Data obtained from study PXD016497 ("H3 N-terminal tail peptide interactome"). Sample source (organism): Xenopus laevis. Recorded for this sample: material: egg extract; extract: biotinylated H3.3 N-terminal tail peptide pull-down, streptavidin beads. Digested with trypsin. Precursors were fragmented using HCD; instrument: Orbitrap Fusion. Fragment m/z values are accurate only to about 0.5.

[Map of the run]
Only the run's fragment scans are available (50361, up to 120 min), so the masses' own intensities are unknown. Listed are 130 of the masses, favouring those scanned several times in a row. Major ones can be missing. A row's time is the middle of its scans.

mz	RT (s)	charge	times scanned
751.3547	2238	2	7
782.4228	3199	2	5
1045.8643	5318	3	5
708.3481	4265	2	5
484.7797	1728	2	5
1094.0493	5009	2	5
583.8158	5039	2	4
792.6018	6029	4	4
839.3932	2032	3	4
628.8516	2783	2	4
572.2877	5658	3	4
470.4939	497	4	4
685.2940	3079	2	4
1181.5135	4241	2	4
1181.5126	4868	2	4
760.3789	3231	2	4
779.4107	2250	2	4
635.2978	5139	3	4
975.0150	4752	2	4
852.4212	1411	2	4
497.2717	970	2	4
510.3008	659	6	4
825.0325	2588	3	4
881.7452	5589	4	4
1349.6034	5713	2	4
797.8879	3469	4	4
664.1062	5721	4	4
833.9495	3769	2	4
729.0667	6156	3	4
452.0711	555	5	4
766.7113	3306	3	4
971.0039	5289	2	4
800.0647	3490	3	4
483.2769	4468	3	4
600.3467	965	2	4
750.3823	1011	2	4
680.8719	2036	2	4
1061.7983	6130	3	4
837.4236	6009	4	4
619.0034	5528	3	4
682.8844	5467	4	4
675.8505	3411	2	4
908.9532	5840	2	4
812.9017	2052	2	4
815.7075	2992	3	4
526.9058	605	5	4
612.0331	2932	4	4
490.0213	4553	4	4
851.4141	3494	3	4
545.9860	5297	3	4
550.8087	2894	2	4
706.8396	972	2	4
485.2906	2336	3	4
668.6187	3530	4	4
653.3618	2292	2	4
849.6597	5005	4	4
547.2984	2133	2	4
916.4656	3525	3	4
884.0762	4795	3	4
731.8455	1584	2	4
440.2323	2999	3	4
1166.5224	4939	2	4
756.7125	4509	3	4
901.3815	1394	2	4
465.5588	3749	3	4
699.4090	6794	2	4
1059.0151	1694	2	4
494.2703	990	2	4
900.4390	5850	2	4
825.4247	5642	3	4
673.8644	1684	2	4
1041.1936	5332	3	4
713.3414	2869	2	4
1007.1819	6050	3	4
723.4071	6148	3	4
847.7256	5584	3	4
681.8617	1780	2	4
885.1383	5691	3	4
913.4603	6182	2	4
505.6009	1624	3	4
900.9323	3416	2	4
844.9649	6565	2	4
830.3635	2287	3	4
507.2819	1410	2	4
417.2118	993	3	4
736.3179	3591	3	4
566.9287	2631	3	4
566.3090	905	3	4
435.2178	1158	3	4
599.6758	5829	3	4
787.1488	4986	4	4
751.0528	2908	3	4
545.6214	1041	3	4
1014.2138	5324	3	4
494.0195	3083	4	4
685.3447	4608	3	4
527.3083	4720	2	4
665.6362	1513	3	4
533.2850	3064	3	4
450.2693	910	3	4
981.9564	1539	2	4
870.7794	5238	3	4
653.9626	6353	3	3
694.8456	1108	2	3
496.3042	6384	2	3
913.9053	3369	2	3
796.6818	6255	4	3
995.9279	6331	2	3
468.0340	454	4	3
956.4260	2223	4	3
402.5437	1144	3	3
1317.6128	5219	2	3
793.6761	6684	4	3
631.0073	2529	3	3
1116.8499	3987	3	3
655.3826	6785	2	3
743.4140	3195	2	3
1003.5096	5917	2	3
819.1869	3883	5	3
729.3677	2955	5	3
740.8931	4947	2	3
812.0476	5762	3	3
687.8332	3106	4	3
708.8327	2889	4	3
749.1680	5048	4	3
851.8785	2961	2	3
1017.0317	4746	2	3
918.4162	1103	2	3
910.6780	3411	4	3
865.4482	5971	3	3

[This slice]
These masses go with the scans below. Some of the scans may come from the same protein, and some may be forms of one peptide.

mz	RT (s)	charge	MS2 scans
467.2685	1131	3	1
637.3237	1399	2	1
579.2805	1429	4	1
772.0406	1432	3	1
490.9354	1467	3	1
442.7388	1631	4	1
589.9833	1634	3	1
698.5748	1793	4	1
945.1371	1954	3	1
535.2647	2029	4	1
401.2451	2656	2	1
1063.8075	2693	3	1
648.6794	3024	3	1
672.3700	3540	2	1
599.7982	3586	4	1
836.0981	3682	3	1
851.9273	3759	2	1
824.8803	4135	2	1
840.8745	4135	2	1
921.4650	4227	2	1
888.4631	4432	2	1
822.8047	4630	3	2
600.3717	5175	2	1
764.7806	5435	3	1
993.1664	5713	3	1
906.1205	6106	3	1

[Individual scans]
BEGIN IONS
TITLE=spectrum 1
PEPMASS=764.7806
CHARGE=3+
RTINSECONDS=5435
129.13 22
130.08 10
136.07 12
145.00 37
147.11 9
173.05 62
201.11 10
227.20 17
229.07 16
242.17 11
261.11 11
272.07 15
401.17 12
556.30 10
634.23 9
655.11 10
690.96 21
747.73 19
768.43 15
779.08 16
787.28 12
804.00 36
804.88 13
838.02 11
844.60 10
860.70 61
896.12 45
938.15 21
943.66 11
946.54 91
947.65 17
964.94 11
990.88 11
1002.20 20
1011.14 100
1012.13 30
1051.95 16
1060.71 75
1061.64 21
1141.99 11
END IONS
Ion assignments: 147.11 is y1+ | 655.11 is y6+ | 768.43 is y7+ | 634.23 is y11++ | 690.96 is y12++ | 747.73 is y13++ | 804.00 is y14++ | 860.70 is y15++ | 896.12 is y16++ | 946.54 is y17++ | 1011.14 is y18++ | 1060.71 is y19++ | 173.05 is b2+ | 272.07 is b3+ | 401.17 is b4+ | 201.11 is b4++ | 1002.20 is y18-H2O++ | 145.00 is a2+ | 556.30 is y5+ or y10++
First choice: TAVETAILLLRIDDIVSGHKK, secure

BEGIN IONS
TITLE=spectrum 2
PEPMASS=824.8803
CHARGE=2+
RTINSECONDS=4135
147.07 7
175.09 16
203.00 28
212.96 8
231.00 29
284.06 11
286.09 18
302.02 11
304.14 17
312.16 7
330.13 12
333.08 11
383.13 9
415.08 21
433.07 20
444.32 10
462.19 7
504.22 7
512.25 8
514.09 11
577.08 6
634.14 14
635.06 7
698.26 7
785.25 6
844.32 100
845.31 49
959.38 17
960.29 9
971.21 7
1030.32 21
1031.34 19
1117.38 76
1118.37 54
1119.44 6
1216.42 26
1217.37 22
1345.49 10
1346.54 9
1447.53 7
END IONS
Ion assignments: 147.07 is y1+ | 333.08 is y2+ | 462.19 is y3+ | 577.08 is y4+ | 634.14 is y5+ | 844.32 is y7+ | 959.38 is y8+ | 1030.32 is y9+ | 1117.38 is y10+ | 1216.42 is y11+ | 1345.49 is y12+ | 203.00 is b2+ | 304.14 is b3+ | 433.07 is b4+ | 286.09 is b3-H2O+ | 415.08 is b4-H2O+ | 514.09 is b5-H2O+ | 175.09 is a2+ | 504.22 is a5+ | 635.06 is y5+ M+1 | 845.31 is y7+ M+1 | 960.29 is y8+ M+1 | 1118.37 is y10+ M+1 | 1217.37 is y11+ M+1 | 1346.54 is y12+ M+1
First choice: MATEVSADPLGDEWK, secure

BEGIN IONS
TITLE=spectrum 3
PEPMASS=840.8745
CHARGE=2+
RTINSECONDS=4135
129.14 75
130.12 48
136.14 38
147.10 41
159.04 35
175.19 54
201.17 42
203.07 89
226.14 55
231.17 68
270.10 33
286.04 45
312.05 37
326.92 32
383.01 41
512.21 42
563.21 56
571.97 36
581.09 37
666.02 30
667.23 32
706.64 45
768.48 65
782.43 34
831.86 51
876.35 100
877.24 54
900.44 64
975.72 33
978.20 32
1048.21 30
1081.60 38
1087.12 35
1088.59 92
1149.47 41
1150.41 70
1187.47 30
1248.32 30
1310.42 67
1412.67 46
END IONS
Against scan 2, the neutral mass is about 31.99 Da heavier. Shared peaks include that scan's b2+ and y1+. Shifted by that mass: that scan's y5+ to 666.02, y7+ to 876.35, y10+ to 1149.47, y11+ to 1248.32.
Ion assignments: 147.10 is y1+ | 666.02 is y5+ | 876.35 is y7+ | 1149.47 is y10+ | 1248.32 is y11+ | 203.07 is b2+ | 1187.47 is b12+ | 129.14 is y1-H2O+ | 286.04 is b3-H2O+ | 175.19 is a2+ | 831.86 is prec-H2O++ | 877.24 is y7+ M+1
First choice: MATEVSADPLGDEW[Dioxidation]K, probable

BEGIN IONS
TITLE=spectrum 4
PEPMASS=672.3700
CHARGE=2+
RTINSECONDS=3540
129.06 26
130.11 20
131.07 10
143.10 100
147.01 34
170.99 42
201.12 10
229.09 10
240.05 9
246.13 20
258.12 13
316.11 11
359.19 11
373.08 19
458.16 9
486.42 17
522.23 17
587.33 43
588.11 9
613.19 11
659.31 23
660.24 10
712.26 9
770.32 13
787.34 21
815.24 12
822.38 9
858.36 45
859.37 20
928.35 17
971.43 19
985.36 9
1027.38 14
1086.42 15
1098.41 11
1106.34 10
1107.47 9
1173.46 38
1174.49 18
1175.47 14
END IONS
Ion assignments: 147.01 is y1+ | 246.13 is y2+ | 359.19 is y3+ | 522.23 is y4+ | 659.31 is y5+ | 787.34 is y6+ | 858.36 is y7+ | 971.43 is y8+ | 486.42 is y8++ | 1086.42 is y9+ | 1173.46 is y10+ | 587.33 is y10++ | 170.99 is b2+ | 258.12 is b3+ | 373.08 is b4+ | 822.38 is b8+ | 985.36 is b9+ | 1098.41 is b10+ | 129.06 is y1-H2O+ | 229.09 is y2-NH3+ | 770.32 is y6-NH3+ | 240.05 is b3-H2O+ | 143.10 is a2+ | 458.16 is a5+ | 660.24 is y5+ M+1 | 859.37 is y7+ M+1 | 1174.49 is y10+ M+1
First choice: GISDLAQHYLVK, secure

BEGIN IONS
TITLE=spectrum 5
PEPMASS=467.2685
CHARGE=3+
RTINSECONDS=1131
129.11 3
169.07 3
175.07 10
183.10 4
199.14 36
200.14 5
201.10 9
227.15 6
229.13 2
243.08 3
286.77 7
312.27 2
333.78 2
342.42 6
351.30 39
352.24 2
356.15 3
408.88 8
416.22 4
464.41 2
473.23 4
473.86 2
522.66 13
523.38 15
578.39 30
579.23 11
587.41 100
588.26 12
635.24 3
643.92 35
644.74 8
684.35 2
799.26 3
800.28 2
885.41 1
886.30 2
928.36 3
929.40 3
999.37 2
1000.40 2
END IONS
Ion assignments: 175.07 is y1+ | 416.22 is y3+ | 286.77 is y4++ | 351.30 is y5++ | 408.88 is y6++ | 473.23 is y7++ | 522.66 is y8++ | 587.41 is y9++ | 643.92 is y10++ | 227.15 is b2+ | 356.15 is b3+ | 464.41 is y7-H2O++ | 578.39 is y9-H2O++ | 199.14 is a2+
First choice: LIEVEDERKLR, secure

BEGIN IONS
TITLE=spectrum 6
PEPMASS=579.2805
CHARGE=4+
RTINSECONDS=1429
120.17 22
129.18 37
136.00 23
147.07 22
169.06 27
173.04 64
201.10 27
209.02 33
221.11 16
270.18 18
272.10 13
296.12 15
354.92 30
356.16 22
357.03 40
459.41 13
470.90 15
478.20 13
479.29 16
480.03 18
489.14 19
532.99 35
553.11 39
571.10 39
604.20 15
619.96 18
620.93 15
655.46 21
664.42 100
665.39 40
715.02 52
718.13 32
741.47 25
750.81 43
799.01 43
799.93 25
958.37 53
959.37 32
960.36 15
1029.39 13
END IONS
Ion assignments: 489.14 is y4+ | 604.20 is y5+ | 958.37 is y8+ | 1029.39 is y9+ | 664.42 is y12++ | 715.02 is y13++ | 750.81 is y14++ | 799.01 is y15++ | 532.99 is y15+++ | 209.02 is b2+ | 296.12 is b3+ | 571.10 is b6+ | 718.13 is b7+ | 655.46 is y12-H2O++ | 741.47 is y14-H2O++ | 553.11 is b6-H2O+ | 120.17 is imm F | 959.37 is y8+ M+1
First choice: HASSTSFPATPNSAPKEDLNSR, secure

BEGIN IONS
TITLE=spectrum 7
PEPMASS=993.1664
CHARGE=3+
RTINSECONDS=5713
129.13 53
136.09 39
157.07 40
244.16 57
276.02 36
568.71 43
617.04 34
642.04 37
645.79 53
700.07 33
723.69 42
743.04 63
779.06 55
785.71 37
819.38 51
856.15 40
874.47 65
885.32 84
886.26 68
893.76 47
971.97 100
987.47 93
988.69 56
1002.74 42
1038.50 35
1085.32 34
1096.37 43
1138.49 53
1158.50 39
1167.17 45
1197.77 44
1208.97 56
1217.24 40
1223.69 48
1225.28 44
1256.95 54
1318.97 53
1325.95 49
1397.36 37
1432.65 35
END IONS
Ion assignments: 874.47 is y15++ | 1167.17 is y20++ | 893.76 is y23+++ | 1397.36 is y24++ | 129.13 is y1-H2O+ | 157.07 is a2+ | 987.47 is prec-H2O+++
First choice: ALDDMVNTLKEISTPVDTNDRELM[Oxidation]LK, uncertain

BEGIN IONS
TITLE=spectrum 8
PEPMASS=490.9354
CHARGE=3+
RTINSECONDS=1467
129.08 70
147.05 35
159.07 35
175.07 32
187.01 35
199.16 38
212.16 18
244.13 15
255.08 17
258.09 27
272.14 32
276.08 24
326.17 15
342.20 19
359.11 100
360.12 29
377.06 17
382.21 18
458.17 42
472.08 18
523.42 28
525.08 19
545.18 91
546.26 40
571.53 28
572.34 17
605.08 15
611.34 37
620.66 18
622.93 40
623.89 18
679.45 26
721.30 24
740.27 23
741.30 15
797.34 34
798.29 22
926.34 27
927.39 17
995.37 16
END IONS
Ion assignments: 175.07 is y1+ | 272.14 is y2+ | 359.11 is y3+ | 458.17 is y4+ | 545.18 is y5+ | 622.93 is y11++ | 679.45 is y12++ | 611.34 is b5+ | 740.27 is b6+ | 797.34 is b7+ | 926.34 is b8+ | 255.08 is y2-NH3+ | 199.16 is a2+ | 360.12 is y3+ M+1 | 546.26 is y5+ M+1 | 798.29 is b7+ M+1 | 927.39 is b8+ M+1
First choice: LIRVEEGESVSPR, secure

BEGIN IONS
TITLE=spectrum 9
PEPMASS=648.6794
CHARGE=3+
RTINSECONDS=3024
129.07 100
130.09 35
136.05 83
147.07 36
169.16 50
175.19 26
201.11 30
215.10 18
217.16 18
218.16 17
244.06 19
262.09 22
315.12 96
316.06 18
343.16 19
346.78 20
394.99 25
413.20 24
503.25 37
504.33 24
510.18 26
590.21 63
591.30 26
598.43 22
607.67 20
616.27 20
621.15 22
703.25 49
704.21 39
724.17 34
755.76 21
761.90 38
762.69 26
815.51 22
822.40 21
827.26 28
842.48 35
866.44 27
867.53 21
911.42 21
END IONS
Ion assignments: 147.07 is y1+ | 315.12 is y3+ | 503.25 is y5+ | 590.21 is y6+ | 703.25 is y7+ | 866.44 is y8+ | 724.17 is y14++ | 346.78 is b6++ | 621.15 is b11++ | 815.51 is b15++ | 129.07 is y1-H2O+ | 201.11 is y2-NH3+ | 136.05 is imm Y | 591.30 is y6+ M+1
First choice: IKQQPPLSDAYLSGMPAK, secure

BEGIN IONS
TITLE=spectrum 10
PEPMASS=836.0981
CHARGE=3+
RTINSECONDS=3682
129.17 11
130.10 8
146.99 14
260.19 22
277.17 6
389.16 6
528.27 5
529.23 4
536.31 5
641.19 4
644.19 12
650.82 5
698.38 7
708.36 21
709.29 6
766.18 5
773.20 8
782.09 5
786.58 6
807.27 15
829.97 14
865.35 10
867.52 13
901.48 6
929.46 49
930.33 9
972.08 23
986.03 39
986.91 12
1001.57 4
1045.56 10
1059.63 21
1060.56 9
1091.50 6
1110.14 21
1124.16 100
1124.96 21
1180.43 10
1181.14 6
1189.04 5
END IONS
Ion assignments: 146.99 is y1+ | 260.19 is y2+ | 389.16 is y3+ | 536.31 is y4+ | 1091.50 is y11+ | 867.52 is y16++ | 644.19 is b6+ | 773.20 is b7+ | 650.82 is b11++ | 708.36 is b12++ | 786.58 is b14++ | 865.35 is b16++ | 929.46 is b18++ | 986.03 is b19++ | 1059.63 is b20++ | 1124.16 is b21++ | 1180.43 is b22++ | 829.97 is prec-H2O+++
First choice: IASRTDELREEDVGTGAGLFEIK, secure

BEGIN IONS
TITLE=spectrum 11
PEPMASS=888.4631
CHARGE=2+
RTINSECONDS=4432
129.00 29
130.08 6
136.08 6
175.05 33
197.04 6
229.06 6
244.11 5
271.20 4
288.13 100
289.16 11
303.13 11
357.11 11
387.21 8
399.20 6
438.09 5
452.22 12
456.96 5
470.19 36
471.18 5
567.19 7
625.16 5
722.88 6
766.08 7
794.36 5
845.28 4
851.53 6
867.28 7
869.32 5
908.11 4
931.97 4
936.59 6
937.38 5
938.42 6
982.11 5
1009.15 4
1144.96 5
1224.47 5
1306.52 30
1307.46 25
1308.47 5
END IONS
Ion assignments: 175.05 is y1+ | 288.13 is y2+ | 387.21 is y3+ | 625.16 is y5+ | 869.32 is y7+ | 1306.52 is y12+ | 229.06 is b2+ | 357.11 is b3+ | 470.19 is b4+ | 567.19 is b5+ | 794.36 is b8+ | 271.20 is y2-NH3+ | 452.22 is b4-H2O+ | 471.18 is b4+ M+1 | 1307.46 is y12+ M+1
First choice: VEKIPGGIIEDSC[Trioxidation]VLR, probable

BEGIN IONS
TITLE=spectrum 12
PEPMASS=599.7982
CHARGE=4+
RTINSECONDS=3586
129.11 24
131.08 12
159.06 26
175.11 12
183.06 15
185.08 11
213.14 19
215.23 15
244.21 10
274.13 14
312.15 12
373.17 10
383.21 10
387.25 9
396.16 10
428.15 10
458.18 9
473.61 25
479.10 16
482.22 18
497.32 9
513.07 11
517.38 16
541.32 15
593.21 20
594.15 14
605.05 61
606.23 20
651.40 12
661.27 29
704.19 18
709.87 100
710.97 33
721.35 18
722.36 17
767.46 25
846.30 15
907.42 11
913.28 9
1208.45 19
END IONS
Ion assignments: 175.11 is y1+ | 274.13 is y2+ | 373.17 is y3+ | 593.21 is y5+ | 721.35 is y6+ | 907.42 is y7+ | 1208.45 is y10+ | 661.27 is y11++ | 709.87 is y12++ | 473.61 is y12+++ | 767.46 is y13++ | 846.30 is y15++ | 704.19 is b6+ | 396.16 is b7++ | 458.18 is b4-H2O+ | 605.05 is y10++ or b5+ | 159.06 is imm W
First choice: RM[Oxidation]ATEVSADPLGDEWKGYVVR selected as M+1, secure

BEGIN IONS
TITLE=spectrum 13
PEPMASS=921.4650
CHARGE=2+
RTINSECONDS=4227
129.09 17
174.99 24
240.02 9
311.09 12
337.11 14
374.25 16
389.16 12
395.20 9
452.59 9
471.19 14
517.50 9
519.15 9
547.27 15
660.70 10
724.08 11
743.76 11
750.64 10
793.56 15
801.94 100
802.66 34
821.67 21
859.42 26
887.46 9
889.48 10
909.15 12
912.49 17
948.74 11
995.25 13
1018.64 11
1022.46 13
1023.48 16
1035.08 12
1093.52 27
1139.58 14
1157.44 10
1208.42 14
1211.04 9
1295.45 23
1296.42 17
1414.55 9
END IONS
Ion assignments: 174.99 is y1+ | 374.25 is y3+ | 471.19 is y4+ | 859.42 is y8+ | 1022.46 is y9+ | 1093.52 is y10+ | 1208.42 is y11+ | 1295.45 is y12+ | 801.94 is y15++ | 240.02 is b2+ | 337.11 is b3+ | 547.27 is b5+ | 519.15 is a5+ | 912.49 is prec-H2O++ | 1296.42 is y12+ M+1
First choice: [Gln->pyro-Glu]-QQPPLSDAYLSGMPAKR, secure

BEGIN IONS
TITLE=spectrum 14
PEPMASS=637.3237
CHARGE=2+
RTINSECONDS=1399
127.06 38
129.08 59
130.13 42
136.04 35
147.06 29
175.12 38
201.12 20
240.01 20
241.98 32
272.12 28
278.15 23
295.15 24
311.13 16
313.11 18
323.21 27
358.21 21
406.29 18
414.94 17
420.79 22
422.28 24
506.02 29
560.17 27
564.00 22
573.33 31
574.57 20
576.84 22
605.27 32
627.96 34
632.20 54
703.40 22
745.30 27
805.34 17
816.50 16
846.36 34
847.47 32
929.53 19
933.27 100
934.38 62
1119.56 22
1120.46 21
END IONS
Ion assignments: 175.12 is y1+ | 272.12 is y2+ | 632.20 is y6+ | 745.30 is y7+ | 846.36 is y8+ | 933.27 is y9+ | 1119.56 is y11+ | 560.17 is y11++ | 241.98 is b3+ | 323.21 is b4-H2O+ | 127.06 is a2+ | 313.11 is a4+ | 627.96 is prec-H2O++ | 934.38 is y9+ M+1
First choice: GPSVSTISGSEPR, secure

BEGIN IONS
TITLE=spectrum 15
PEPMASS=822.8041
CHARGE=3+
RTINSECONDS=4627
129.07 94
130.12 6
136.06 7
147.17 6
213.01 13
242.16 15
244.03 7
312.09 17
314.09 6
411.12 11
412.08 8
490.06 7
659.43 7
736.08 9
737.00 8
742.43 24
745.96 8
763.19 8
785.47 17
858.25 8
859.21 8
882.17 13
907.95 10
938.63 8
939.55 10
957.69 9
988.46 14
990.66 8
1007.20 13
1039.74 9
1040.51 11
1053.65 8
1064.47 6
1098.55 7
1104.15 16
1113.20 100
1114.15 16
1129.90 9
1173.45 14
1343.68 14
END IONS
Compared with scan 4, this peptide measures about 1122.67 Da heavier. The peaks in common include that scan's y1+, y5+, y7+ and y10+.
Ion assignments: 147.17 is y1+ | 659.43 is y5+ | 858.25 is y7+ | 1173.45 is y10+ | 1343.68 is y12+ | 907.95 is y16++ | 957.69 is y17++ | 1007.20 is y18++ | 1064.47 is y19++ | 1113.20 is y20++ | 742.43 is y20+++ | 785.47 is y21+++ | 242.16 is b2+ | 129.07 is y1-H2O+ | 1104.15 is y20-H2O++ | 136.06 is imm Y
First choice: LKPDVVITEKGISDLAQHYLVK, secure

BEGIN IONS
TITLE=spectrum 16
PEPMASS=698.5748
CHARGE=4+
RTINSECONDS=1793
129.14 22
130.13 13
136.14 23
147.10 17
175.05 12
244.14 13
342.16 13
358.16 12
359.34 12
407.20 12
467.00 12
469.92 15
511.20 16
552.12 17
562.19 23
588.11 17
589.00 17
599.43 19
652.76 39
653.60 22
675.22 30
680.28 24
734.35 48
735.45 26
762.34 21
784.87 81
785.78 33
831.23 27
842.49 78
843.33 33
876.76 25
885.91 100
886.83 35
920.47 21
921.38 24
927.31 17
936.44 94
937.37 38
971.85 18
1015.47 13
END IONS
Ion assignments: 175.05 is y1+ | 467.00 is y7++ | 588.11 is y9++ | 652.76 is y10++ | 734.35 is y11++ | 784.87 is y12++ | 842.49 is y13++ | 885.91 is y14++ | 936.44 is y15++ | 971.85 is y16++ | 1015.47 is y17++ | 562.19 is b4+ | 675.22 is b5+ | 762.34 is b6+ | 920.47 is b8+ | 511.20 is b9++ | 927.31 is y15-H2O++ | 831.23 is b7-H2O+ | 921.38 is b16-H2O++ | 876.76 is y22+++ or y14-H2O++ | 136.14 is imm Y
First choice: YREILSSATSDTYENQ[Deamidated]EREQSQR, outside chance; alternatively YREILSSATSDTYENQEREQSQ[Deamidated]R, outside chance; alternatively YREILSSATSDTYEN[Deamidated]QEREQSQR, outside chance; alternatively YREILSSATSDTYENQEREQ[Deamidated]SQR, outside chance
Positional isomers that this scan does not fully resolve.

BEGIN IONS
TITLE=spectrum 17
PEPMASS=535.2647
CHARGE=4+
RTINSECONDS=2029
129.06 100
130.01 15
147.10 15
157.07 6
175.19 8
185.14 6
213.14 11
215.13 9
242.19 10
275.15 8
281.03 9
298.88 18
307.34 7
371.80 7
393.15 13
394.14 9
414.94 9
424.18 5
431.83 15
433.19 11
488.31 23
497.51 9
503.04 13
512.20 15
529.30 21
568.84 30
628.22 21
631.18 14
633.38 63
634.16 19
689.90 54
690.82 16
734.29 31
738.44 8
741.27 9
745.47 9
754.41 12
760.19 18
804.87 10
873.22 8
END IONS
Ion assignments: 175.19 is y1+ | 393.15 is y3+ | 568.84 is y9++ | 633.38 is y10++ | 689.90 is y11++ | 754.41 is y12++ | 804.87 is y13++ | 631.18 is b6+ | 760.19 is b7+ | 157.07 is y1-H2O+ | 745.47 is y12-H2O++ | 512.20 is b5-H2O+ or y8++
First choice: KGESQTEIEITREEDFAR, probable

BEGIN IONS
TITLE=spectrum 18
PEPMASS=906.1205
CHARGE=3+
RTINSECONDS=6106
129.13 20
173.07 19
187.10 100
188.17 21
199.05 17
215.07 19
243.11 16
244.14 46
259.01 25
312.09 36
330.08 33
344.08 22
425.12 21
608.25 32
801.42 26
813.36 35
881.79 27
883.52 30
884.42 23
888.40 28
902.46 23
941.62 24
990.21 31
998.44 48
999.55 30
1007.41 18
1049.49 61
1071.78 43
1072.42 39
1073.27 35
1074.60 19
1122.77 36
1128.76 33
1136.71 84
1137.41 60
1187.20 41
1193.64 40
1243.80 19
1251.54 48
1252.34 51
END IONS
Ion assignments: 244.14 is y2+ | 608.25 is y6+ | 1049.49 is y20++ | 1122.77 is y21++ | 1187.20 is y22++ | 1251.54 is y23++ | 215.07 is b2+ | 344.08 is b3+ | 129.13 is y1-H2O+ | 187.10 is a2+
First choice: TIEEFVEEARAEGADVFQSPGPIPK, probable

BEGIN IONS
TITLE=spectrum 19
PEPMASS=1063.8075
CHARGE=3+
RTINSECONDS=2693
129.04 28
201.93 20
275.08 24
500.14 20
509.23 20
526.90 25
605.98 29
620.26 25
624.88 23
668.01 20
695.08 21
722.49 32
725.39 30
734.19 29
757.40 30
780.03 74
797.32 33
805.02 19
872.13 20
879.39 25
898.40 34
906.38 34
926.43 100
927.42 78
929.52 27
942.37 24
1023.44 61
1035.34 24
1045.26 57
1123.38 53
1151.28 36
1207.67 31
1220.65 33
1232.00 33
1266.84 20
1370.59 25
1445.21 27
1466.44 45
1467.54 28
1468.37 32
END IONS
Ion assignments: 275.08 is y5++ | 1123.38 is y11+ | 620.26 is y12++ | 1466.44 is y14+ | 734.19 is y14++ | 926.43 is b8+ | 1023.44 is b9+ | 797.32 is b15++ | 898.40 is a8+ | 1467.54 is y14+ M+1
First choice: NLDRLEGQPGNEQAAEPMDTAESEGEASSR selected as M+1, probable

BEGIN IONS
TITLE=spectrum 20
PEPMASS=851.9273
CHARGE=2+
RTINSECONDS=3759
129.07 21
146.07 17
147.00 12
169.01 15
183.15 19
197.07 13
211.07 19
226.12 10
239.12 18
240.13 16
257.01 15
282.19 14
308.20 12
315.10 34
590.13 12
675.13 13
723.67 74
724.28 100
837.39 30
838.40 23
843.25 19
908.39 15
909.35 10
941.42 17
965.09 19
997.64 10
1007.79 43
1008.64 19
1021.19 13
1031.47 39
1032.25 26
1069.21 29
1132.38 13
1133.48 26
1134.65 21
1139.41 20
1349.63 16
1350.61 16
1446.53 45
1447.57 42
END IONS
Compared with scan 9, this peptide measures about 241.18 Da lighter. The peaks in common include that scan's y3+, y6+ and y14++.
Ion assignments: 315.10 is y3+ | 590.13 is y6+ | 1139.41 is y11+ | 1349.63 is y13+ | 675.13 is y13++ | 1446.53 is y14+ | 724.28 is y14++ | 257.01 is b2+ | 837.39 is b8+ | 129.07 is y1-H2O+ | 239.12 is b2-H2O+ | 1350.61 is y13+ M+1 | 1447.57 is y14+ M+1
First choice: QQPPLSDAYLSGMPAK, probable

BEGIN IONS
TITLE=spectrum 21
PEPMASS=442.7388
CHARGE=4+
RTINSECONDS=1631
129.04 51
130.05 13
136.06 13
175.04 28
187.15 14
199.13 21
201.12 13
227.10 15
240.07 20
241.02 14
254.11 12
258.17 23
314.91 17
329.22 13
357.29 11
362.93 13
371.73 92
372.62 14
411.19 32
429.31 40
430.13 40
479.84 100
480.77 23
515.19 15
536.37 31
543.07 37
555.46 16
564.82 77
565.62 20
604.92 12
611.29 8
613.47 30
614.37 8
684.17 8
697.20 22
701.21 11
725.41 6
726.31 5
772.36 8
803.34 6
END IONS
Ion assignments: 175.04 is y1+ | 371.73 is y6++ | 429.31 is y7++ | 479.84 is y8++ | 536.37 is y9++ | 564.82 is y10++ | 613.47 is y11++ | 187.15 is b2+ | 543.07 is b5+ | 697.20 is b7+ | 611.29 is y5-NH3+ | 725.41 is y6-NH3+ | 515.19 is a5+ | 314.91 is b3+ or y5++
First choice: GEKDIPGLTDNTVPRR, secure

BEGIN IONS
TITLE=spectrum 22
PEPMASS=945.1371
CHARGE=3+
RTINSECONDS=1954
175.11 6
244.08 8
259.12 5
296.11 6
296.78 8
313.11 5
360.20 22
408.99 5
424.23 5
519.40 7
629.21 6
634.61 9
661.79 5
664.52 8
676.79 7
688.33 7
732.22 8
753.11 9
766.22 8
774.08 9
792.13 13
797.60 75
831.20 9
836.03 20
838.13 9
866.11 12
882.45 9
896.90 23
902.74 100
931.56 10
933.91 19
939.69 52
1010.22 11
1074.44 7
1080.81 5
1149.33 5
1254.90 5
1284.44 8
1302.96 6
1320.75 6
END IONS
Ion assignments: no assignments
First choice: unassigned

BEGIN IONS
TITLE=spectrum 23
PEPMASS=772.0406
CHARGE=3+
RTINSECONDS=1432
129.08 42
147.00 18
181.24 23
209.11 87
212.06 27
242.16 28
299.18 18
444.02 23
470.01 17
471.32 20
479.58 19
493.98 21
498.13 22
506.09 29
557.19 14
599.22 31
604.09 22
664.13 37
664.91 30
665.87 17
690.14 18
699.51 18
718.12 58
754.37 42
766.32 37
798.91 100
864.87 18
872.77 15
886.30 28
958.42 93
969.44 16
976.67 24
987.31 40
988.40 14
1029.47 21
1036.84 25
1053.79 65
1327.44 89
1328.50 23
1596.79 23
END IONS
The same neutral mass as scan 6, at another charge and at about the same time. Shared peaks include that scan's b2+, b7+, y5+, y8+, y9+, y12++ and y15++.
Ion assignments: 604.09 is y5+ | 958.42 is y8+ | 479.58 is y8++ | 1029.47 is y9+ | 1327.44 is y12+ | 664.13 is y12++ | 1596.79 is y15+ | 798.91 is y15++ | 872.77 is y16++ | 1053.79 is y20++ | 209.11 is b2+ | 718.12 is b7+ | 886.30 is b9+ | 444.02 is b9++ | 987.31 is b10+ | 493.98 is b10++ | 690.14 is a7+ | 766.32 is prec-H2O+++ | 988.40 is b10+ M+1 | 1328.50 is y12+ M+1
First choice: HASSTSFPATPNSAPKEDLNSR, probable

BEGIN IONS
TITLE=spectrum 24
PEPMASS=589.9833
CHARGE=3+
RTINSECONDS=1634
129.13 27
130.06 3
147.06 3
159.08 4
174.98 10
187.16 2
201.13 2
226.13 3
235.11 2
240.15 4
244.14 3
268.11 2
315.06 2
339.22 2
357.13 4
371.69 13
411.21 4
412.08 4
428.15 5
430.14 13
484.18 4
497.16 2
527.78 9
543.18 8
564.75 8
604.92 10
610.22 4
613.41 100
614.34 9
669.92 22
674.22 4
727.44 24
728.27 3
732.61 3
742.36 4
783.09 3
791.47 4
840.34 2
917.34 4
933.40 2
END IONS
Same neutral mass as scan 21, in a different charge state and at about the same time. The peaks in common include scan 21's b5+, y1+, y6++, y10++ and y11++.
Ion assignments: 174.98 is y1+ | 428.15 is y3+ | 742.36 is y6+ | 371.69 is y6++ | 564.75 is y10++ | 613.41 is y11++ | 669.92 is y12++ | 727.44 is y13++ | 791.47 is y14++ | 315.06 is b3+ | 430.14 is b4+ | 543.18 is b5+ | 411.21 is y3-NH3+ | 610.22 is y5-H2O+ | 840.34 is y7-NH3+ | 159.08 is a2+
First choice: GEKDIPGLTDNTVPRR, secure

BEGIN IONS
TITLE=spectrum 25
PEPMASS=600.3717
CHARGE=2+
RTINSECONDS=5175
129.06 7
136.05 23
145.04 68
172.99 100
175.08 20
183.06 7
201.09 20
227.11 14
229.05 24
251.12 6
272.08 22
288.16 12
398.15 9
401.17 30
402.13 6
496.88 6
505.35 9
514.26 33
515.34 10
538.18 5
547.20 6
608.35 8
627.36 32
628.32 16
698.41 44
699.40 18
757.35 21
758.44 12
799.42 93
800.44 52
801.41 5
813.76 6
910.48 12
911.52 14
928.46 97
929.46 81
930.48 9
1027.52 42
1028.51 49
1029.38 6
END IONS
Ion assignments: 175.08 is y1+ | 288.16 is y2+ | 514.26 is y4+ | 627.36 is y5+ | 698.41 is y6+ | 799.42 is y7+ | 928.46 is y8+ | 1027.52 is y9+ | 172.99 is b2+ | 272.08 is b3+ | 910.48 is y8-H2O+ | 911.52 is y8-NH3+ | 505.35 is y9-H2O++ | 145.04 is a2+ | 401.17 is y3+ or b4+ | 515.34 is y4+ M+1 | 628.32 is y5+ M+1 | 699.40 is y6+ M+1 | 800.44 is y7+ M+1
First choice: TAVETAILLLR, secure

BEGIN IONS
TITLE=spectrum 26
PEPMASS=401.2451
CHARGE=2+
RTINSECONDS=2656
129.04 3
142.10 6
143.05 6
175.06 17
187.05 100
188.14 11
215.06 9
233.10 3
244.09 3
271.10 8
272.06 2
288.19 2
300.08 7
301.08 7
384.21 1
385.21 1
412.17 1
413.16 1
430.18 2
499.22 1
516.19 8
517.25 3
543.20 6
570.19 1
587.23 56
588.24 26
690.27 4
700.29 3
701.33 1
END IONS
Ion assignments: 175.06 is y1+ | 288.19 is y2+ | 516.19 is y4+ | 587.23 is y5+ | 700.29 is y6+ | 215.06 is b2+ | 271.10 is y2-NH3+ | 499.22 is y4-NH3+ | 187.05 is a2+ | 517.25 is y4+ M+1 | 588.24 is y5+ M+1 | 701.33 is y6+ M+1
First choice: TIADIIR, probable

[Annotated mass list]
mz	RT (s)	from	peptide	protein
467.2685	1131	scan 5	LIEVEDERKLR	rps6
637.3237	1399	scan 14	GPSVSTISGSEPR	Bag6-b
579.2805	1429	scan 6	HASSTSFPATPNSAPKEDLNSR	LOC495269 protein (Q5XGR5)
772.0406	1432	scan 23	HASSTSFPATPNSAPKEDLNSR	LOC495269 protein (Q5XGR5)
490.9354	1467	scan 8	LIRVEEGESVSPR	Nuclear pore complex protein Nup160 (A0A974HN51)
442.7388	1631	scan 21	GEKDIPGLTDNTVPRR	rps6
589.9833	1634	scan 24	GEKDIPGLTDNTVPRR	rps6
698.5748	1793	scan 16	YREILSSATSDTYENQ[Deamidated]EREQSQR (site uncertain)	Bag6-b
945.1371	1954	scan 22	unassigned	-
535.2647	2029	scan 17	KGESQTEIEITREEDFAR	cct3
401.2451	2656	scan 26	TIADIIR	cct3
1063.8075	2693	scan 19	NLDRLEGQPGNEQAAEPMDTAESEGEASSR selected as M+1	Bag6-b
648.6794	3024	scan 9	IKQQPPLSDAYLSGMPAK	Bag6-b (or a close relative)
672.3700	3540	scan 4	GISDLAQHYLVK	cct3
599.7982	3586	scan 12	RM[Oxidation]ATEVSADPLGDEWKGYVVR selected as M+1	a variant or close relative of rps6
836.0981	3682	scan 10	IASRTDELREEDVGTGAGLFEIK	cct3
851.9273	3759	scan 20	QQPPLSDAYLSGMPAK	Bag6-b (or a close relative)
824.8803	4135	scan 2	MATEVSADPLGDEWK	a variant or close relative of rps6
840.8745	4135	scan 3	MATEVSADPLGDEW[Dioxidation]K	a variant or close relative of rps6
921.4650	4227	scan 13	[Gln->pyro-Glu]-QQPPLSDAYLSGMPAKR	Bag6-b (or a close relative)
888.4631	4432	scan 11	VEKIPGGIIEDSC[Trioxidation]VLR	cct3
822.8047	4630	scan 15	LKPDVVITEKGISDLAQHYLVK	cct3
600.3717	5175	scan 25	TAVETAILLLR	cct3
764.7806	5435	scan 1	TAVETAILLLRIDDIVSGHKK	cct3
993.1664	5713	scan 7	ALDDMVNTLKEISTPVDTNDRELM[Oxidation]LK (uncertain)	cct3, if the peptide is right
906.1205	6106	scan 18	TIEEFVEEARAEGADVFQSPGPIPK	Aldehyde dehydrogenase domain-containing protein (A0A974CDA3)

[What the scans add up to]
- Scans 1, 4, 10, 11, 15, 17, 25 and 26: 8 peptides of T-complex protein 1 subunit gamma (cct3, P50143). These scans cover residues 31-37, 200-215, 248-265, 284-305, 330-352 and 507-527 of its 547 residues. Scan 7 may belong here too.
- Scans 2, 3, 5, 12, 21 and 24: 4 peptides of Small ribosomal subunit protein eS6 (rps6, P39017) or of its close relatives.
- Scans 9, 13, 14, 16, 19 and 20: 6 peptides of Large proline-rich protein bag6-B (Bag6-b, Q6PA26). These scans cover residues 137-149, 165-194, 242-264 and 1016-1034 of its 1116 residues. 3 of the peptides could also come from a close relative.